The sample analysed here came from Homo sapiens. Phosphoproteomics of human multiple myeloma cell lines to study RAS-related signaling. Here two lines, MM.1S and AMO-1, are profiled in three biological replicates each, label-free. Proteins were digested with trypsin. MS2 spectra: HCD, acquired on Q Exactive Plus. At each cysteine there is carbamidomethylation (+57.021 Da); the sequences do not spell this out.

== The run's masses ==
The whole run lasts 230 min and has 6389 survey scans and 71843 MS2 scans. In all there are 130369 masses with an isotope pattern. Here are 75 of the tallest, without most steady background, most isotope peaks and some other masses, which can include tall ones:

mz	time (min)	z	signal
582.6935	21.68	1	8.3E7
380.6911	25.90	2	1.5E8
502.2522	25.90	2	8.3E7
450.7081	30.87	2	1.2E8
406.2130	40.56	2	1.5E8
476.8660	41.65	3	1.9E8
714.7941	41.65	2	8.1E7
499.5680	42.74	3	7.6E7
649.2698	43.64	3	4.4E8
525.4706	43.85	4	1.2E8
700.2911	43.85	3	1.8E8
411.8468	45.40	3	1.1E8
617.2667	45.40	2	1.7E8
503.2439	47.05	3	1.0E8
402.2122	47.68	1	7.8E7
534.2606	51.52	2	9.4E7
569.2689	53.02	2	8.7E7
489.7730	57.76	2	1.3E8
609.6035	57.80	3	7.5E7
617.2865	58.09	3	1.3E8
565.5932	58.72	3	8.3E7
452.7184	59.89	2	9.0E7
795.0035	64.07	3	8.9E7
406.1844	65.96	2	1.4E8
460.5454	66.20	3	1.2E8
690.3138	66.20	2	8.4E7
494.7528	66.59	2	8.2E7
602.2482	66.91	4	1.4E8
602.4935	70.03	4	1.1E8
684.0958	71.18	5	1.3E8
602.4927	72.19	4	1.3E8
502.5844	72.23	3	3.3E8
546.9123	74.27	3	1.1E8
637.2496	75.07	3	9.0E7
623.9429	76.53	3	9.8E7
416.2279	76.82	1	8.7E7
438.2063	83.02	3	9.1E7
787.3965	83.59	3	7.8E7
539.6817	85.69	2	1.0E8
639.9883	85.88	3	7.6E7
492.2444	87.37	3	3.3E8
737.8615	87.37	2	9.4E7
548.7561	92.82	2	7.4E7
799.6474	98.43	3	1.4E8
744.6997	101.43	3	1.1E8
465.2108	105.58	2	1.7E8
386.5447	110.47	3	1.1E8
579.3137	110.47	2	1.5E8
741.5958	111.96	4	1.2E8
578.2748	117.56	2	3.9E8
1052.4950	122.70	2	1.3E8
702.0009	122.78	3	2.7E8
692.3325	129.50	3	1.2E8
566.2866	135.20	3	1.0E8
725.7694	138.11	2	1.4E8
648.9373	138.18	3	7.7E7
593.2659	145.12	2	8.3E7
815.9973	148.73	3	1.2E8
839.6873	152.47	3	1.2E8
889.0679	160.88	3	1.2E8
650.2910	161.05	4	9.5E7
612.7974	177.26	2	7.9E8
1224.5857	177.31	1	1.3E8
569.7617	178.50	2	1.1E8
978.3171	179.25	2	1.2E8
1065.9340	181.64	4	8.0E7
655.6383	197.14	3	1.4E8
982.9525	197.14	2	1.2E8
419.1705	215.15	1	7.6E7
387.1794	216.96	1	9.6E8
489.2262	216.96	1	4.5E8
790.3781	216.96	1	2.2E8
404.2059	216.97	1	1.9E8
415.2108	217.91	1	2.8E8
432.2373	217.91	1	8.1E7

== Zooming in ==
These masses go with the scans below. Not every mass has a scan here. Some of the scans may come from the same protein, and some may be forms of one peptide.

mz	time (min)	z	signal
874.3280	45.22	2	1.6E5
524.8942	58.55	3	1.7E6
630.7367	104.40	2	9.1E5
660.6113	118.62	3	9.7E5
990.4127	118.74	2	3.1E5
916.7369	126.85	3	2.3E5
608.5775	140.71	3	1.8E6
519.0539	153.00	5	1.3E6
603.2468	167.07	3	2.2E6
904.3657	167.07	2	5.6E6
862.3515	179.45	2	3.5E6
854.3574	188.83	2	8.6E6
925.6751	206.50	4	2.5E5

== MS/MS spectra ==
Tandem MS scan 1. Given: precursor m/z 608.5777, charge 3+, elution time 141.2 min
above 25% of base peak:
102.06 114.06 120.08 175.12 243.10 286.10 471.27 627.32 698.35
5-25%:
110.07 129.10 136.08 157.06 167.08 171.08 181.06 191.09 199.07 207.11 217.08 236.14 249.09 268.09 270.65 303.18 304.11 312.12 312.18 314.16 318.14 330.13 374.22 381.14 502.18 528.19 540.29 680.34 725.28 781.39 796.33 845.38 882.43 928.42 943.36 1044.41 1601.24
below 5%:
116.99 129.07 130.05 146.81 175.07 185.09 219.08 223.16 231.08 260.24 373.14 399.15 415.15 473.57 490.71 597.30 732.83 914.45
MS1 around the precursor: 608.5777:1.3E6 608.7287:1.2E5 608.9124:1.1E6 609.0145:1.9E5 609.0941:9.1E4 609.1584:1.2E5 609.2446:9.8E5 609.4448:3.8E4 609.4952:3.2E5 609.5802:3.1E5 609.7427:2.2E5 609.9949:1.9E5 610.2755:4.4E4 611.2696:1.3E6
Proposed peptide: (ac)-AESSESFTM(ox)ASS(ph)PAQR - confident
Fragment assignments:
m/z 175.12: y1 +R
m/z 303.18: y2 +Q
m/z 374.22: y3 +A
m/z 471.27: y4 +P
m/z 236.14: y4++
m/z 725.28: y6 +SS(ph)
m/z 796.33: y7 +A
m/z 943.36: y8 +M(ox)
m/z 1044.41: y9 +T
m/z 114.06: b1 +(ac)-A
m/z 243.10: b2 +E
m/z 330.13: b3 +S
m/z 540.29: y5-H3PO4
m/z 270.65: y5-H3PO4++
m/z 627.32: y6-H3PO4
m/z 314.16: y6-H3PO4++
m/z 698.35: y7-H3PO4
m/z 845.38: y8-H3PO4
m/z 312.12: b3-H2O
m/z 399.15: b4-H2O
m/z 528.19: b5-H2O
m/z 157.06: internal SS-H2O
m/z 175.07: internal SS
m/z 191.09: internal M(ox)A-CO
m/z 199.07: internal ES-H2O
m/z 217.08: internal ES
m/z 219.08: internal M(ox)A
m/z 231.08: internal TM(ox)-H2O
m/z 249.09: internal TM(ox)
m/z 286.10: internal ESS-H2O
m/z 304.11: internal ESS
m/z 102.06: E immonium
m/z 120.08: F immonium

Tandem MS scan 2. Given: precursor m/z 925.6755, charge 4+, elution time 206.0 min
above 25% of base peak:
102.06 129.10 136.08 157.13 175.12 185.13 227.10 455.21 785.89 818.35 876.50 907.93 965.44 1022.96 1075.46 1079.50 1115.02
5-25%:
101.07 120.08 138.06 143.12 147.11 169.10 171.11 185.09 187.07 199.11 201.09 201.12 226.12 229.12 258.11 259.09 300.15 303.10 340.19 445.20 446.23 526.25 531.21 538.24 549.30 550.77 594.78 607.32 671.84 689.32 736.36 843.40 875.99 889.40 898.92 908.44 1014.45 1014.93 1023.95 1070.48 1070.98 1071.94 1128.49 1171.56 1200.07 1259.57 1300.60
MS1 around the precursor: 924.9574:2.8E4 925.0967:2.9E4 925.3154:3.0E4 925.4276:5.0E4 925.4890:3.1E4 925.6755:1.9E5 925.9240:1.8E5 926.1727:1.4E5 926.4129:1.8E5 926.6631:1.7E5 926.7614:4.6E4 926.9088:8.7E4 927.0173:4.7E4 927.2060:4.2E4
Proposed peptide: AIPELDAYEAEGLALDDEDVEELT(ph)ASQREAAER as its M+1 isotope - possible; alternatively AIPELDAYEAEGLALDDEDVEELTAS(ph)QREAAER as its M+1 isotope - possible
These differ only in where the modification sits.
Fragment assignments (first sequence):
m/z 175.12: y1 +R
m/z 446.23: y4 +AAE
m/z 1071.94: y18++
m/z 1128.49: y19++ +L
m/z 185.13: b2 +AI
m/z 1259.57: b12
m/z 550.77: y10-H3PO4++
m/z 607.32: y11-H3PO4++
m/z 671.84: y12-H3PO4++
m/z 736.36: y13-H3PO4++
m/z 785.89: y14-H3PO4++
m/z 843.40: y15-H3PO4++
m/z 907.93: y16-H3PO4++
m/z 965.44: y17-H3PO4++
m/z 1022.96: y18-H3PO4++
m/z 1079.50: y19-H3PO4++
m/z 1115.02: y20-H3PO4++
m/z 1171.56: y21-H3PO4++
m/z 1200.07: y22-H3PO4++
m/z 157.13: a2
m/z 143.12: internal GL-CO
m/z 171.11: internal GL
m/z 187.07: internal DA
m/z 199.11: internal PE-CO
m/z 201.09: internal EA
m/z 201.12: internal LD-CO
m/z 227.10: internal PE
m/z 229.12: internal LD
m/z 258.11: internal AEG
m/z 259.09: internal EE
m/z 300.15: internal LDA
m/z 340.19: internal IPE
m/z 455.21: internal PELD
m/z 526.25: internal PELDA
m/z 101.07: Q immonium
m/z 102.06: E immonium
m/z 136.08: Y immonium

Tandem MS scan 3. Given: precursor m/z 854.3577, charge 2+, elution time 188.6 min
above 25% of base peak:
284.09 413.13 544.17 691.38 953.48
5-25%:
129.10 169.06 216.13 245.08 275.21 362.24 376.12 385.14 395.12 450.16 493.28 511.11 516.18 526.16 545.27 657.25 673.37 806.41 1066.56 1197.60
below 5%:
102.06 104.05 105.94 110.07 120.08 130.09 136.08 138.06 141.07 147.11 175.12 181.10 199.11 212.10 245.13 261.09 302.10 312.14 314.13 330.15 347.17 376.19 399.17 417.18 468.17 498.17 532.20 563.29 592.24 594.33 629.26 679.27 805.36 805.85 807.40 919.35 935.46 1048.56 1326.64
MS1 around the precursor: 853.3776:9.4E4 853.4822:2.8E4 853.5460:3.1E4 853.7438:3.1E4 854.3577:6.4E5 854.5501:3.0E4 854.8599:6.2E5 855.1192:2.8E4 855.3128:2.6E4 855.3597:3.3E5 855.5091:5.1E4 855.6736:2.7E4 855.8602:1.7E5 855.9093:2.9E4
Proposed peptide: (ac)-S(ph)GDEMIFDPTMSKK - confident
Fragment assignments:
m/z 147.11: y1 +K
m/z 275.21: y2 +K
m/z 362.24: y3 +S
m/z 493.28: y4 +M
m/z 594.33: y5 +T
m/z 691.38: y6 +P
m/z 806.41: y7 +D
m/z 953.48: y8 +F
m/z 1066.56: y9 +I
m/z 1197.60: y10 +M
m/z 1326.64: y11 +E
m/z 511.11: b4
m/z 129.10: y1-H2O
m/z 130.09: y1-NH3
m/z 673.37: y6-H2O
m/z 935.46: y8-H2O
m/z 169.06: b2-H3PO4
m/z 284.09: b3-H3PO4
m/z 413.13: b4-H3PO4
m/z 544.17: b5-H3PO4
m/z 657.25: b6-H3PO4
m/z 919.35: b8-H3PO4
m/z 805.36: precursor-H3PO4++
m/z 181.10: internal PT-H2O
m/z 199.11: internal PT
m/z 216.13: internal SK
m/z 245.08: internal DE
m/z 245.13: internal MI
m/z 261.09: internal EM
m/z 302.10: internal GDE
m/z 312.14: internal PTM-H2O
m/z 314.13: internal DPT
m/z 330.15: internal PTM
m/z 347.17: internal MSK
m/z 376.12: internal DEM
m/z 376.19: internal IFD
m/z 417.18: internal PTMS
m/z 545.27: internal PTMSK
m/z 102.06: E immonium
m/z 104.05: M immonium
m/z 120.08: F immonium

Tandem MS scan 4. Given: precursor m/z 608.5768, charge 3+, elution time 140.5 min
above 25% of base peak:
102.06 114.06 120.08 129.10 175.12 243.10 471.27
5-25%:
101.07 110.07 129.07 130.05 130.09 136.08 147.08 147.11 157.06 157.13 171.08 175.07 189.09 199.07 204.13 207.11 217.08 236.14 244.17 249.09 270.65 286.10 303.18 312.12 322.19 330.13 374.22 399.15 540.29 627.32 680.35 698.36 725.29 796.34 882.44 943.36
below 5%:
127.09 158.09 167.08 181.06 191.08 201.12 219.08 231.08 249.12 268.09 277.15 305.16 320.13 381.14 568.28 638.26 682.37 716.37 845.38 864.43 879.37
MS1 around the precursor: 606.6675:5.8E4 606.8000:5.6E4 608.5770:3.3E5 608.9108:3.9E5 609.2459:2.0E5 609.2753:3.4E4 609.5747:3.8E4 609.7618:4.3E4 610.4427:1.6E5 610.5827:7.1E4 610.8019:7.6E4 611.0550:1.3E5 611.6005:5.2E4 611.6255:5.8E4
The same precursor as scan 1. Recurring here: scan 1's y1, y2, y3, y4, y4++, y6, y7 and y8.
Proposed peptide: (ac)-AESSESFTM(ox)ASS(ph)PAQR - confident
Fragment assignments:
m/z 175.12: y1 +R
m/z 303.18: y2 +Q
m/z 374.22: y3 +A
m/z 471.27: y4 +P
m/z 236.14: y4++
m/z 638.26: y5 +S(ph)
m/z 725.29: y6 +S
m/z 796.34: y7 +A
m/z 943.36: y8 +M(ox)
m/z 114.06: b1 +(ac)-A
m/z 243.10: b2 +E
m/z 330.13: b3 +S
m/z 158.09: y1-NH3
m/z 540.29: y5-H3PO4
m/z 270.65: y5-H3PO4++
m/z 627.32: y6-H3PO4
m/z 698.36: y7-H3PO4
m/z 845.38: y8-H3PO4
m/z 879.37: y8-CH4SO
m/z 312.12: b3-H2O
m/z 399.15: b4-H2O
m/z 147.08: internal SS-CO
m/z 157.06: internal SS-H2O
m/z 175.07: internal SS
m/z 189.09: internal ES-CO
m/z 191.08: internal M(ox)A-CO
m/z 199.07: internal ES-H2O
m/z 217.08: internal ES
m/z 219.08: internal M(ox)A
m/z 231.08: internal TM(ox)-H2O
m/z 249.09: internal TM(ox)
m/z 249.12: internal FT
m/z 320.13: internal TM(ox)A
m/z 101.07: Q immonium
m/z 102.06: E immonium
m/z 120.08: F immonium

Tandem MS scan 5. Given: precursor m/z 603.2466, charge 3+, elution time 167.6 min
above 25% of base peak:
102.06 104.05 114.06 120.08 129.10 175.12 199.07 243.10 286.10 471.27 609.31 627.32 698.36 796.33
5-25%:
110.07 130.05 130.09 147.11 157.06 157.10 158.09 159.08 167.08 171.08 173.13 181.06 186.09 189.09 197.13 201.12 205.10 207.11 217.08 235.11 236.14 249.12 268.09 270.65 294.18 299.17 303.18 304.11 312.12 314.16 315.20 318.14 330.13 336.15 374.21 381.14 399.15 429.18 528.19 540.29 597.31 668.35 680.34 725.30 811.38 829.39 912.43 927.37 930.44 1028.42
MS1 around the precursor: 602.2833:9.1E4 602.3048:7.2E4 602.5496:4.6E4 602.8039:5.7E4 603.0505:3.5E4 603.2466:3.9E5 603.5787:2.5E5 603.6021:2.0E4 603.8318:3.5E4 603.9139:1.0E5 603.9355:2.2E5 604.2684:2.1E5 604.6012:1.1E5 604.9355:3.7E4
Against scan 4, the neutral mass is about 15.99 Da lighter. Recurring here: scan 4's b3, y1, y2, y3, y4, y4++, y6 and y7. Shifted by that mass: scan 4's y8 to 927.37.
Proposed peptide: (ac)-AESSESFTMASS(ph)PAQR - confident
Fragment assignments:
m/z 175.12: y1 +R
m/z 303.18: y2 +Q
m/z 374.21: y3 +A
m/z 471.27: y4 +P
m/z 236.14: y4++
m/z 725.30: y6 +SS(ph)
m/z 796.33: y7 +A
m/z 927.37: y8 +M
m/z 1028.42: y9 +T
m/z 114.06: b1 +(ac)-A
m/z 243.10: b2 +E
m/z 330.13: b3 +S
m/z 158.09: y1-NH3
m/z 540.29: y5-H3PO4
m/z 270.65: y5-H3PO4++
m/z 627.32: y6-H3PO4
m/z 314.16: y6-H3PO4++
m/z 698.36: y7-H3PO4
m/z 829.39: y8-H3PO4
m/z 930.44: y9-H3PO4
m/z 312.12: b3-H2O
m/z 399.15: b4-H2O
m/z 528.19: b5-H2O
m/z 159.08: internal AS
m/z 189.09: internal ES-CO
m/z 199.07: internal ES-H2O
m/z 207.11: internal SF-CO
m/z 217.08: internal ES
m/z 235.11: internal SF
m/z 249.12: internal FT
m/z 286.10: internal ESS-H2O
m/z 304.11: internal ESS
m/z 318.14: internal SFT-H2O
m/z 336.15: internal SFT
m/z 102.06: E immonium
m/z 104.05: M immonium
m/z 120.08: F immonium

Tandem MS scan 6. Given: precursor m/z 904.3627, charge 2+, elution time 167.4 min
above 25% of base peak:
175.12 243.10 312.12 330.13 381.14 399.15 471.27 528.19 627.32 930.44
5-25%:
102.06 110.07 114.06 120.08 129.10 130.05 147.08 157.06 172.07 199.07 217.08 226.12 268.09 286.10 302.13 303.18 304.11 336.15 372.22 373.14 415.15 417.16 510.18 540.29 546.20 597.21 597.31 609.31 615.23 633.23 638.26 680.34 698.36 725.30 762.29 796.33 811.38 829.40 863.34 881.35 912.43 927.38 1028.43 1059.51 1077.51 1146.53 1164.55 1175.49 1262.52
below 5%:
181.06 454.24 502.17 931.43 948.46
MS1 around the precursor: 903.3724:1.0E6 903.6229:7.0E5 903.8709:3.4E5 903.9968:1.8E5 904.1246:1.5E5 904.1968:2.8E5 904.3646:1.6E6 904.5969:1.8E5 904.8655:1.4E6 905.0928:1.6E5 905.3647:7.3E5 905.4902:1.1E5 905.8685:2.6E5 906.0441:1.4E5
The same neutral mass as scan 5, at another charge and at about the same time. Recurring here: scan 5's b3, y1, y2, y4, y6, y7, y8 and y9.
Proposed peptide: (ac)-AESSESFTMASS(ph)PAQR - confident
Fragment assignments:
m/z 175.12: y1 +R
m/z 303.18: y2 +Q
m/z 471.27: y4 +PA
m/z 638.26: y5 +S(ph)
m/z 725.30: y6 +S
m/z 796.33: y7 +A
m/z 927.38: y8 +M
m/z 1028.43: y9 +T
m/z 1175.49: y10 +F
m/z 1262.52: y11 +S
m/z 114.06: b1 +(ac)-A
m/z 243.10: b2 +E
m/z 330.13: b3 +S
m/z 417.16: b4 +S
m/z 546.20: b5 +E
m/z 633.23: b6 +S
m/z 881.35: b8 +FT
m/z 454.24: y4-NH3
m/z 540.29: y5-H3PO4
m/z 627.32: y6-H3PO4
m/z 698.36: y7-H3PO4
m/z 829.40: y8-H3PO4
m/z 930.44: y9-H3PO4
m/z 1077.51: y10-H3PO4
m/z 1164.55: y11-H3PO4
m/z 312.12: b3-H2O
m/z 399.15: b4-H2O
m/z 528.19: b5-H2O
m/z 615.23: b6-H2O
m/z 762.29: b7-H2O
m/z 863.34: b8-H2O
m/z 302.13: a3
m/z 199.07: internal ES-H2O
m/z 217.08: internal ES
m/z 286.10: internal ESS-H2O
m/z 304.11: internal ESS
m/z 336.15: internal SFT
m/z 102.06: E immonium
m/z 120.08: F immonium

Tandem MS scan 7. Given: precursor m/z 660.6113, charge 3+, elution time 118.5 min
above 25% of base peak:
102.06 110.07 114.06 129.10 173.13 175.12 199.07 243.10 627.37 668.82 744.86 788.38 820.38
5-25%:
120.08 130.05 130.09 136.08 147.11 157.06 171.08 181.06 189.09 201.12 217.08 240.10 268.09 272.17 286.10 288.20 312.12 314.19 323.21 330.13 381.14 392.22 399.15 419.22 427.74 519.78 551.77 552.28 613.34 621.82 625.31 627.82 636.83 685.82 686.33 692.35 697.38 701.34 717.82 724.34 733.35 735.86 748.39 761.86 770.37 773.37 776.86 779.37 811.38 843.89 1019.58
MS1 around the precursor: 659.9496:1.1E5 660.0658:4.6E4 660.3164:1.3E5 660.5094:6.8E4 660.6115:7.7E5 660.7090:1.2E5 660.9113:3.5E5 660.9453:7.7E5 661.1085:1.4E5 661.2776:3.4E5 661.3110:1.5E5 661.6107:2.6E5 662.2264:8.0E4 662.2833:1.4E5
Against scan 1, this peptide measures about 156.10 Da heavier. Shared peaks include scan 1's b1, b2, b3 and y1. Moved by the same mass, divided by the ion's charge: scan 1's y4 to 627.37 (y5 here), y4++ to 314.19 (y5++ here).
Proposed peptide: (ac)-AESSESFTM(ox)ASS(ph)PAQRR - likely; alternatively (ac)-AESSESFTM(ox)AS(ph)SPAQRR - unlikely
These differ only in where the modification sits.
Fragment assignments (first sequence):
m/z 175.12: y1 +R
m/z 627.37: y5
m/z 314.19: y5++
m/z 717.82: y12++
m/z 114.06: b1 +(ac)-A
m/z 243.10: b2 +E
m/z 330.13: b3 +S
m/z 392.22: y7-H3PO4++
m/z 427.74: y8-H3PO4++
m/z 551.77: y10-H3PO4++
m/z 625.31: y11-H3PO4++
m/z 668.82: y12-H3PO4++
m/z 685.82: y12-CH4SO++
m/z 733.35: y13-H3PO4++
m/z 776.86: y14-H3PO4++
m/z 820.38: y15-H3PO4++
m/z 312.12: b3-H2O
m/z 399.15: b4-H2O
m/z 102.06: E immonium
m/z 120.08: F immonium

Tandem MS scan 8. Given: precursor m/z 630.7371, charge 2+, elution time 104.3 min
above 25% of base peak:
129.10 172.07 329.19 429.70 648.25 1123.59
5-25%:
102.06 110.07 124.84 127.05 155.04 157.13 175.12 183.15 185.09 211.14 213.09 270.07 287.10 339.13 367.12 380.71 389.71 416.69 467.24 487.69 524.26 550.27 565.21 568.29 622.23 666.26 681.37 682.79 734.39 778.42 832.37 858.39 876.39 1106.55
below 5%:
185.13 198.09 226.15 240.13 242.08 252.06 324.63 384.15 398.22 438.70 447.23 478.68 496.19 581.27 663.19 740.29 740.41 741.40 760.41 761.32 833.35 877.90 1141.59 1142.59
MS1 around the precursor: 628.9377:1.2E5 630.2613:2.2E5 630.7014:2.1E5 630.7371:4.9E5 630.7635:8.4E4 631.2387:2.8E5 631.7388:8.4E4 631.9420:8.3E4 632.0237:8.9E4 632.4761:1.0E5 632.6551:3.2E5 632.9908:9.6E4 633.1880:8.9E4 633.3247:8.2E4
Proposed peptide: GNDPLTS(ph)S(ph)PGR - confident
Fragment assignments:
m/z 175.12: y1 +R
m/z 329.19: y3 +PG
m/z 496.19: y4 +S(ph)
m/z 663.19: y5 +S(ph)
m/z 487.69: y8++ +PLT
m/z 172.07: b2 +GN
m/z 287.10: b3 +D
m/z 384.15: b4 +P
m/z 398.22: y4-H3PO4
m/z 565.21: y5-H3PO4
m/z 666.26: y6-H3PO4
m/z 876.39: y8-H3PO4
m/z 438.70: y8-H3PO4++
m/z 478.68: y8-H2O++
m/z 155.04: b2-NH3
m/z 270.07: b3-NH3
m/z 367.12: b4-NH3
m/z 622.23: precursor-NH3++

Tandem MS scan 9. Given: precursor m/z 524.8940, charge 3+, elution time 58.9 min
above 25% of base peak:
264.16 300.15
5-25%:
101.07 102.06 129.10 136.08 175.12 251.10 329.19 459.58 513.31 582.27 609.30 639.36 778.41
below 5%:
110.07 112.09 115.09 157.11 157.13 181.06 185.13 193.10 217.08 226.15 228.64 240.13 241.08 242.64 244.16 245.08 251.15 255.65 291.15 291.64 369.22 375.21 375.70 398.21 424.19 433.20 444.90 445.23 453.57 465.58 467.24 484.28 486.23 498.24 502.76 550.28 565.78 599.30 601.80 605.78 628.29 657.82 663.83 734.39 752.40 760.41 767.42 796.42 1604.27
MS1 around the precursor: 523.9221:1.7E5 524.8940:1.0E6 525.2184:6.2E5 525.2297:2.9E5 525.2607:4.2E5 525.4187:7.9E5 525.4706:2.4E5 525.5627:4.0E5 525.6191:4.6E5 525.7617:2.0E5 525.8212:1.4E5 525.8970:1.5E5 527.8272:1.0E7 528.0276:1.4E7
Against scan 8, the neutral mass is about 312.20 Da heavier. Shared peaks include scan 8's y1 and y3. Shifted by that mass: scan 8's b2 to 484.28 (b4 here), b3 to 599.30 (b5 here).
Proposed peptide: RRGNDPLTS(ph)S(ph)PGR - likely; alternatively RRGNDPLT(ph)SS(ph)PGR - unlikely
These differ only in where the modification sits.
Fragment assignments (first sequence):
m/z 175.12: y1 +R
m/z 329.19: y3 +PG
m/z 157.11: b2++ +RR
m/z 484.28: b4 +GN
m/z 242.64: b4++
m/z 599.30: b5 +D
m/z 300.15: b5++
m/z 398.21: y4-H3PO4
m/z 467.24: b4-NH3
m/z 582.27: b5-NH3
m/z 291.15: b5-H2O++
m/z 291.64: b5-NH3++
m/z 112.09: R-NH3 immonium

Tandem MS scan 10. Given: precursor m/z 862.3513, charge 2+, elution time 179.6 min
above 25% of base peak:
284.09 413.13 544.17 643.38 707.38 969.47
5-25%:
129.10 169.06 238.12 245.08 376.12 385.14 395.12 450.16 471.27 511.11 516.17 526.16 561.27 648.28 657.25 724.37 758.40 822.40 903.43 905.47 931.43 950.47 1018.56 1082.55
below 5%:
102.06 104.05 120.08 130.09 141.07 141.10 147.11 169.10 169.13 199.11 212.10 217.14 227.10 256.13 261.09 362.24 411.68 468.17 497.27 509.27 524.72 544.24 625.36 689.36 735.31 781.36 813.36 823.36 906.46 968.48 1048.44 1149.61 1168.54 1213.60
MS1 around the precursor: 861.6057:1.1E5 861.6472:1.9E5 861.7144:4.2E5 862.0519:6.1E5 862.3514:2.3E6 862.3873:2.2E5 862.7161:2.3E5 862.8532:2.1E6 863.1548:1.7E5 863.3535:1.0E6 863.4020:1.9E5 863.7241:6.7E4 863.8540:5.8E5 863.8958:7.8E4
Relative to scan 3, this peptide measures about 15.99 Da heavier. The peaks in common include that scan's b4, y1 and y3. Shifted by that mass: that scan's y4 to 509.27, y6 to 707.38, y7 to 822.40, y8 to 969.47, y9 to 1082.55.
Proposed peptide: (ac)-S(ph)GDEMIFDPTM(ox)SKK - confident
Fragment assignments:
m/z 147.11: y1 +K
m/z 362.24: y3 +SK
m/z 509.27: y4 +M(ox)
m/z 707.38: y6 +PT
m/z 822.40: y7 +D
m/z 969.47: y8 +F
m/z 1082.55: y9 +I
m/z 1213.60: y10 +M
m/z 511.11: b4
m/z 129.10: y1-H2O
m/z 130.09: y1-NH3
m/z 643.38: y6-CH4SO
m/z 689.36: y6-H2O
m/z 758.40: y7-CH4SO
m/z 905.47: y8-CH4SO
m/z 1018.56: y9-CH4SO
m/z 169.06: b2-H3PO4
m/z 284.09: b3-H3PO4
m/z 413.13: b4-H3PO4
m/z 544.17: b5-H3PO4
m/z 657.25: b6-H3PO4
m/z 813.36: precursor-H3PO4++
m/z 199.11: internal PT
m/z 245.08: internal DE
m/z 261.09: internal EM
m/z 376.12: internal DEM
m/z 561.27: internal PTM(ox)SK
m/z 102.06: E immonium
m/z 104.05: M immonium
m/z 120.08: F immonium

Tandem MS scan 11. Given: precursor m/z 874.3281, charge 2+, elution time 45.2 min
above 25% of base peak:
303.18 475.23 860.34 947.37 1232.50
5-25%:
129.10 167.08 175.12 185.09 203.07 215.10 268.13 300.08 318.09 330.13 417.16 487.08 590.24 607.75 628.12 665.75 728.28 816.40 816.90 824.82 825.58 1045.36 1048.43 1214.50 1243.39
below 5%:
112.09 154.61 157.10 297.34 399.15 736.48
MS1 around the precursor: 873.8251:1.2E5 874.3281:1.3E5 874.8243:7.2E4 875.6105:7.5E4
Proposed peptide: VDDSPSTSGGS(ph)SDGDQR as its M+1 isotope - possible; alternatively VDDSPSTSGGSS(ph)DGDQR as its M+1 isotope - possible
These differ only in where the modification sits.
Fragment assignments (first sequence):
m/z 175.12: y1 +R
m/z 303.18: y2 +Q
m/z 475.23: y4 +GD
m/z 1045.36: y10
m/z 665.75: y13++ +PST
m/z 215.10: b2 +VD
m/z 330.13: b3 +D
m/z 417.16: b4 +S
m/z 860.34: y9-H3PO4
m/z 1048.43: y11-H3PO4
m/z 399.15: b4-H2O
m/z 157.10: internal SP-CO
m/z 167.08: internal SP-H2O
m/z 185.09: internal SP
m/z 203.07: internal DS
m/z 300.08: internal DDS-H2O
m/z 318.09: internal DDS
m/z 112.09: R-NH3 immonium

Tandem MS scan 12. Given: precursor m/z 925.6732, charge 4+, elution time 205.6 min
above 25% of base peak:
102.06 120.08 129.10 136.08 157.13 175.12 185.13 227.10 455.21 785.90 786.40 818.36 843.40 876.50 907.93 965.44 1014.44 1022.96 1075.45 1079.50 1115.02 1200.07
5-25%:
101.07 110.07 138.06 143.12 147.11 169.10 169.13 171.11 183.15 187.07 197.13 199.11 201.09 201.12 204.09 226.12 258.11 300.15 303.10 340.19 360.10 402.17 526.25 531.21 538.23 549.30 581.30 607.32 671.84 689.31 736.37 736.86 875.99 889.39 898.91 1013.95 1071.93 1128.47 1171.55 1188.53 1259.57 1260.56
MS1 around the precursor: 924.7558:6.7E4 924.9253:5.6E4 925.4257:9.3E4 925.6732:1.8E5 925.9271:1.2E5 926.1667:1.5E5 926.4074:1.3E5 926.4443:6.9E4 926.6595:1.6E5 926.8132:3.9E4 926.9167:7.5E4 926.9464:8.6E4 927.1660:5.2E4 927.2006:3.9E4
Proposed peptide: AIPELDAYEAEGLALDDEDVEELT(ph)ASQREAAER as its M+1 isotope - possible; alternatively AIPELDAYEAEGLALDDEDVEELTAS(ph)QREAAER as its M+1 isotope - unlikely
These differ only in where the modification sits.
Fragment assignments (first sequence):
m/z 175.12: y1 +R
m/z 1014.44: y17++
m/z 1071.93: y18++ +D
m/z 1128.47: y19++ +L
m/z 185.13: b2 +AI
m/z 1259.57: b12
m/z 607.32: y11-H3PO4++
m/z 671.84: y12-H3PO4++
m/z 736.37: y13-H3PO4++
m/z 785.90: y14-H3PO4++
m/z 843.40: y15-H3PO4++
m/z 907.93: y16-H3PO4++
m/z 965.44: y17-H3PO4++
m/z 1022.96: y18-H3PO4++
m/z 1079.50: y19-H3PO4++
m/z 1115.02: y20-H3PO4++
m/z 1171.55: y21-H3PO4++
m/z 1200.07: y22-H3PO4++
m/z 157.13: a2
m/z 143.12: internal GL-CO
m/z 171.11: internal GL
m/z 187.07: internal DA
m/z 199.11: internal PE-CO
m/z 201.09: internal EA
m/z 227.10: internal PE
m/z 258.11: internal AEG
m/z 300.15: internal LDA
m/z 340.19: internal IPE
m/z 360.10: internal DDE
m/z 455.21: internal PELD
m/z 526.25: internal PELDA
m/z 689.31: internal PELDAY
m/z 101.07: Q immonium
m/z 102.06: E immonium
m/z 136.08: Y immonium
m/z 786.40: y14-H3PO4++ 13C

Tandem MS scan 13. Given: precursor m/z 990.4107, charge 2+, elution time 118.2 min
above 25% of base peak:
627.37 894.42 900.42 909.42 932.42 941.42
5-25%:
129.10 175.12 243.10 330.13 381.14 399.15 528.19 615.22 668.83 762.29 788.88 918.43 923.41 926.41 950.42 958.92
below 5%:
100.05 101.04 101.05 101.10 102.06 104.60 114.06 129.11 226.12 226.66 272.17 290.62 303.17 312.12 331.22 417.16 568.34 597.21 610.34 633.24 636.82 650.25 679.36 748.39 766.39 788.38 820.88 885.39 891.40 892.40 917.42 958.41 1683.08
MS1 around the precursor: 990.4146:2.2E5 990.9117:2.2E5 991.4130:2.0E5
Compared with scan 1, this peptide measures about 156.10 Da heavier. Shared peaks include that scan's b1, b2, b3 and y1. Moved by the same mass: scan 1's y4 to 627.37 (y5 here).
Proposed peptide: (ac)-AESSESFTM(ox)ASS(ph)PAQRR - probable; alternatively (ac)-AESSESFTM(ox)AS(ph)SPAQRR - unlikely
These differ only in where the modification sits.
Fragment assignments (first sequence):
m/z 175.12: y1 +R
m/z 331.22: y2 +R
m/z 627.37: y5 +PAQ
m/z 114.06: b1 +(ac)-A
m/z 243.10: b2 +E
m/z 330.13: b3 +S
m/z 417.16: b4 +S
m/z 633.24: b6 +ES
m/z 610.34: y5-NH3
m/z 668.83: y12-H3PO4++
m/z 312.12: b3-H2O
m/z 399.15: b4-H2O
m/z 528.19: b5-H2O
m/z 615.22: b6-H2O
m/z 762.29: b7-H2O
m/z 941.42: precursor-H3PO4++
m/z 958.41: precursor-CH4SO++
m/z 102.06: E immonium
m/z 129.11: R immonium

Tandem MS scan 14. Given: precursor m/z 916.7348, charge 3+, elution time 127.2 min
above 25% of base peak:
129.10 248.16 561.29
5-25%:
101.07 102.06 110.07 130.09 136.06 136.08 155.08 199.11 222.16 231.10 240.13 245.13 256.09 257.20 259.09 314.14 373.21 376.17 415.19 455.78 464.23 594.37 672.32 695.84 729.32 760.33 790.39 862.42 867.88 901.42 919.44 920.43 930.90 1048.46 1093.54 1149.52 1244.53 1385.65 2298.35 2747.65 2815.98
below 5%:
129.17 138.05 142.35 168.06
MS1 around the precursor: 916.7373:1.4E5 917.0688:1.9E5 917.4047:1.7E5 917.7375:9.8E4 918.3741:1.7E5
Proposed peptide: KKPFMLDEEGDT(ph)QTEETQPSETK - probable
Fragment assignments:
m/z 248.16: y2 +TK
m/z 464.23: y4 +SE
m/z 561.29: y5 +P
m/z 790.39: y7 +TQ
m/z 919.44: y8 +E
m/z 1048.46: y9 +E
m/z 1149.52: y10 +T
m/z 257.20: b2 +KK
m/z 129.10: b2++
m/z 130.09: y1-NH3
m/z 672.32: y6-NH3
m/z 901.42: y8-H2O
m/z 231.10: internal TE
m/z 245.13: internal PF
m/z 259.09: internal EE
m/z 314.14: internal PSE
m/z 376.17: internal PFM
m/z 101.07: Q immonium
m/z 102.06: E immonium

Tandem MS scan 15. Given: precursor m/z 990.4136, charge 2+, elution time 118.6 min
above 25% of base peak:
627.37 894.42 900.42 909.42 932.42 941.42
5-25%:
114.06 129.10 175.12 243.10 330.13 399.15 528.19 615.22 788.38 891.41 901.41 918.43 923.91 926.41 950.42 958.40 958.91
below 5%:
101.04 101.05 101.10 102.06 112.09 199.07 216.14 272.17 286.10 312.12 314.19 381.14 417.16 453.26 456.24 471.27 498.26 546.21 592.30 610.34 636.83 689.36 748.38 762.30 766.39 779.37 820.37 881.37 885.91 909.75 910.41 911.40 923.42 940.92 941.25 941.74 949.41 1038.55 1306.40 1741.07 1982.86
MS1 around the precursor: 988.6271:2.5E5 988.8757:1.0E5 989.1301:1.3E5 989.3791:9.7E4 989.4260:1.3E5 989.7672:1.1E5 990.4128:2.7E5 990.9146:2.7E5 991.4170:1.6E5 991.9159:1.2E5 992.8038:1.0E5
The same precursor as scan 13 and at about the same time. The peaks in common include that scan's b1, b2, b3, b4, y1 and y5.
Proposed peptide: (ac)-AESSESFTM(ox)ASS(ph)PAQRR - probable; alternatively (ac)-AESSES(ph)FTM(ox)ASSPAQRR - unlikely; alternatively (ac)-AESSESFTM(ox)AS(ph)SPAQRR - unlikely
These differ only in where the modification sits.
Fragment assignments (first sequence):
m/z 175.12: y1 +R
m/z 627.37: y5
m/z 114.06: b1 +(ac)-A
m/z 243.10: b2 +E
m/z 330.13: b3 +S
m/z 417.16: b4 +S
m/z 546.21: b5 +E
m/z 881.37: b8 +SFT
m/z 314.19: y2-NH3
m/z 610.34: y5-NH3
m/z 820.37: y15-H3PO4++
m/z 312.12: b3-H2O
m/z 399.15: b4-H2O
m/z 528.19: b5-H2O
m/z 615.22: b6-H2O
m/z 762.30: b7-H2O
m/z 941.42: precursor-H3PO4++
m/z 453.26: internal PAQR
m/z 102.06: E immonium
m/z 112.09: R-NH3 immonium

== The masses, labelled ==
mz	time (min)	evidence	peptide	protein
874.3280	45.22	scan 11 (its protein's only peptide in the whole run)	VDDSPSTSGGS(ph)SDGDQR as its M+1 isotope (site uncertain)	UBE2E2 (rests on one peptide)
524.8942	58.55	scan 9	RRGNDPLTS(ph)S(ph)PGR (site uncertain)	MCM2
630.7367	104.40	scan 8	GNDPLTS(ph)S(ph)PGR	MCM2
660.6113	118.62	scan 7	(ac)-AESSESFTM(ox)ASS(ph)PAQRR (site uncertain)	MCM2
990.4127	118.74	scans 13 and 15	(ac)-AESSESFTM(ox)ASS(ph)PAQRR (site uncertain)	MCM2
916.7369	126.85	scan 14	KKPFMLDEEGDT(ph)QTEETQPSETK	EIF2S2
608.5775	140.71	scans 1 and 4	(ac)-AESSESFTM(ox)ASS(ph)PAQR	MCM2
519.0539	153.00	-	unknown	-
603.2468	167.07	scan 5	(ac)-AESSESFTMASS(ph)PAQR	MCM2
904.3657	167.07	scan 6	(ac)-AESSESFTMASS(ph)PAQR	MCM2
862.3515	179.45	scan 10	(ac)-S(ph)GDEMIFDPTM(ox)SKK	EIF2S2
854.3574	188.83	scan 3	(ac)-S(ph)GDEMIFDPTMSKK	EIF2S2
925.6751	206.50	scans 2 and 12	AIPELDAYEAEGLALDDEDVEELT(ph)ASQREAAER as its M+1 isotope (site uncertain)	MCM2

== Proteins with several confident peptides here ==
- Scans 1, 2, 4, 5, 6, 7, 8, 9, 12, 13 and 15: 5 peptides of DNA replication licensing factor MCM2 (MCM2, P49736). These scans cover residues 2-30 and 83-115 of its 904 residues.
- Scans 3, 10 and 14: 2 peptides of Eukaryotic translation initiation factor 2 subunit 2 (EIF2S2, P20042). These scans cover residues 2-15 and 20-42 of its 333 residues.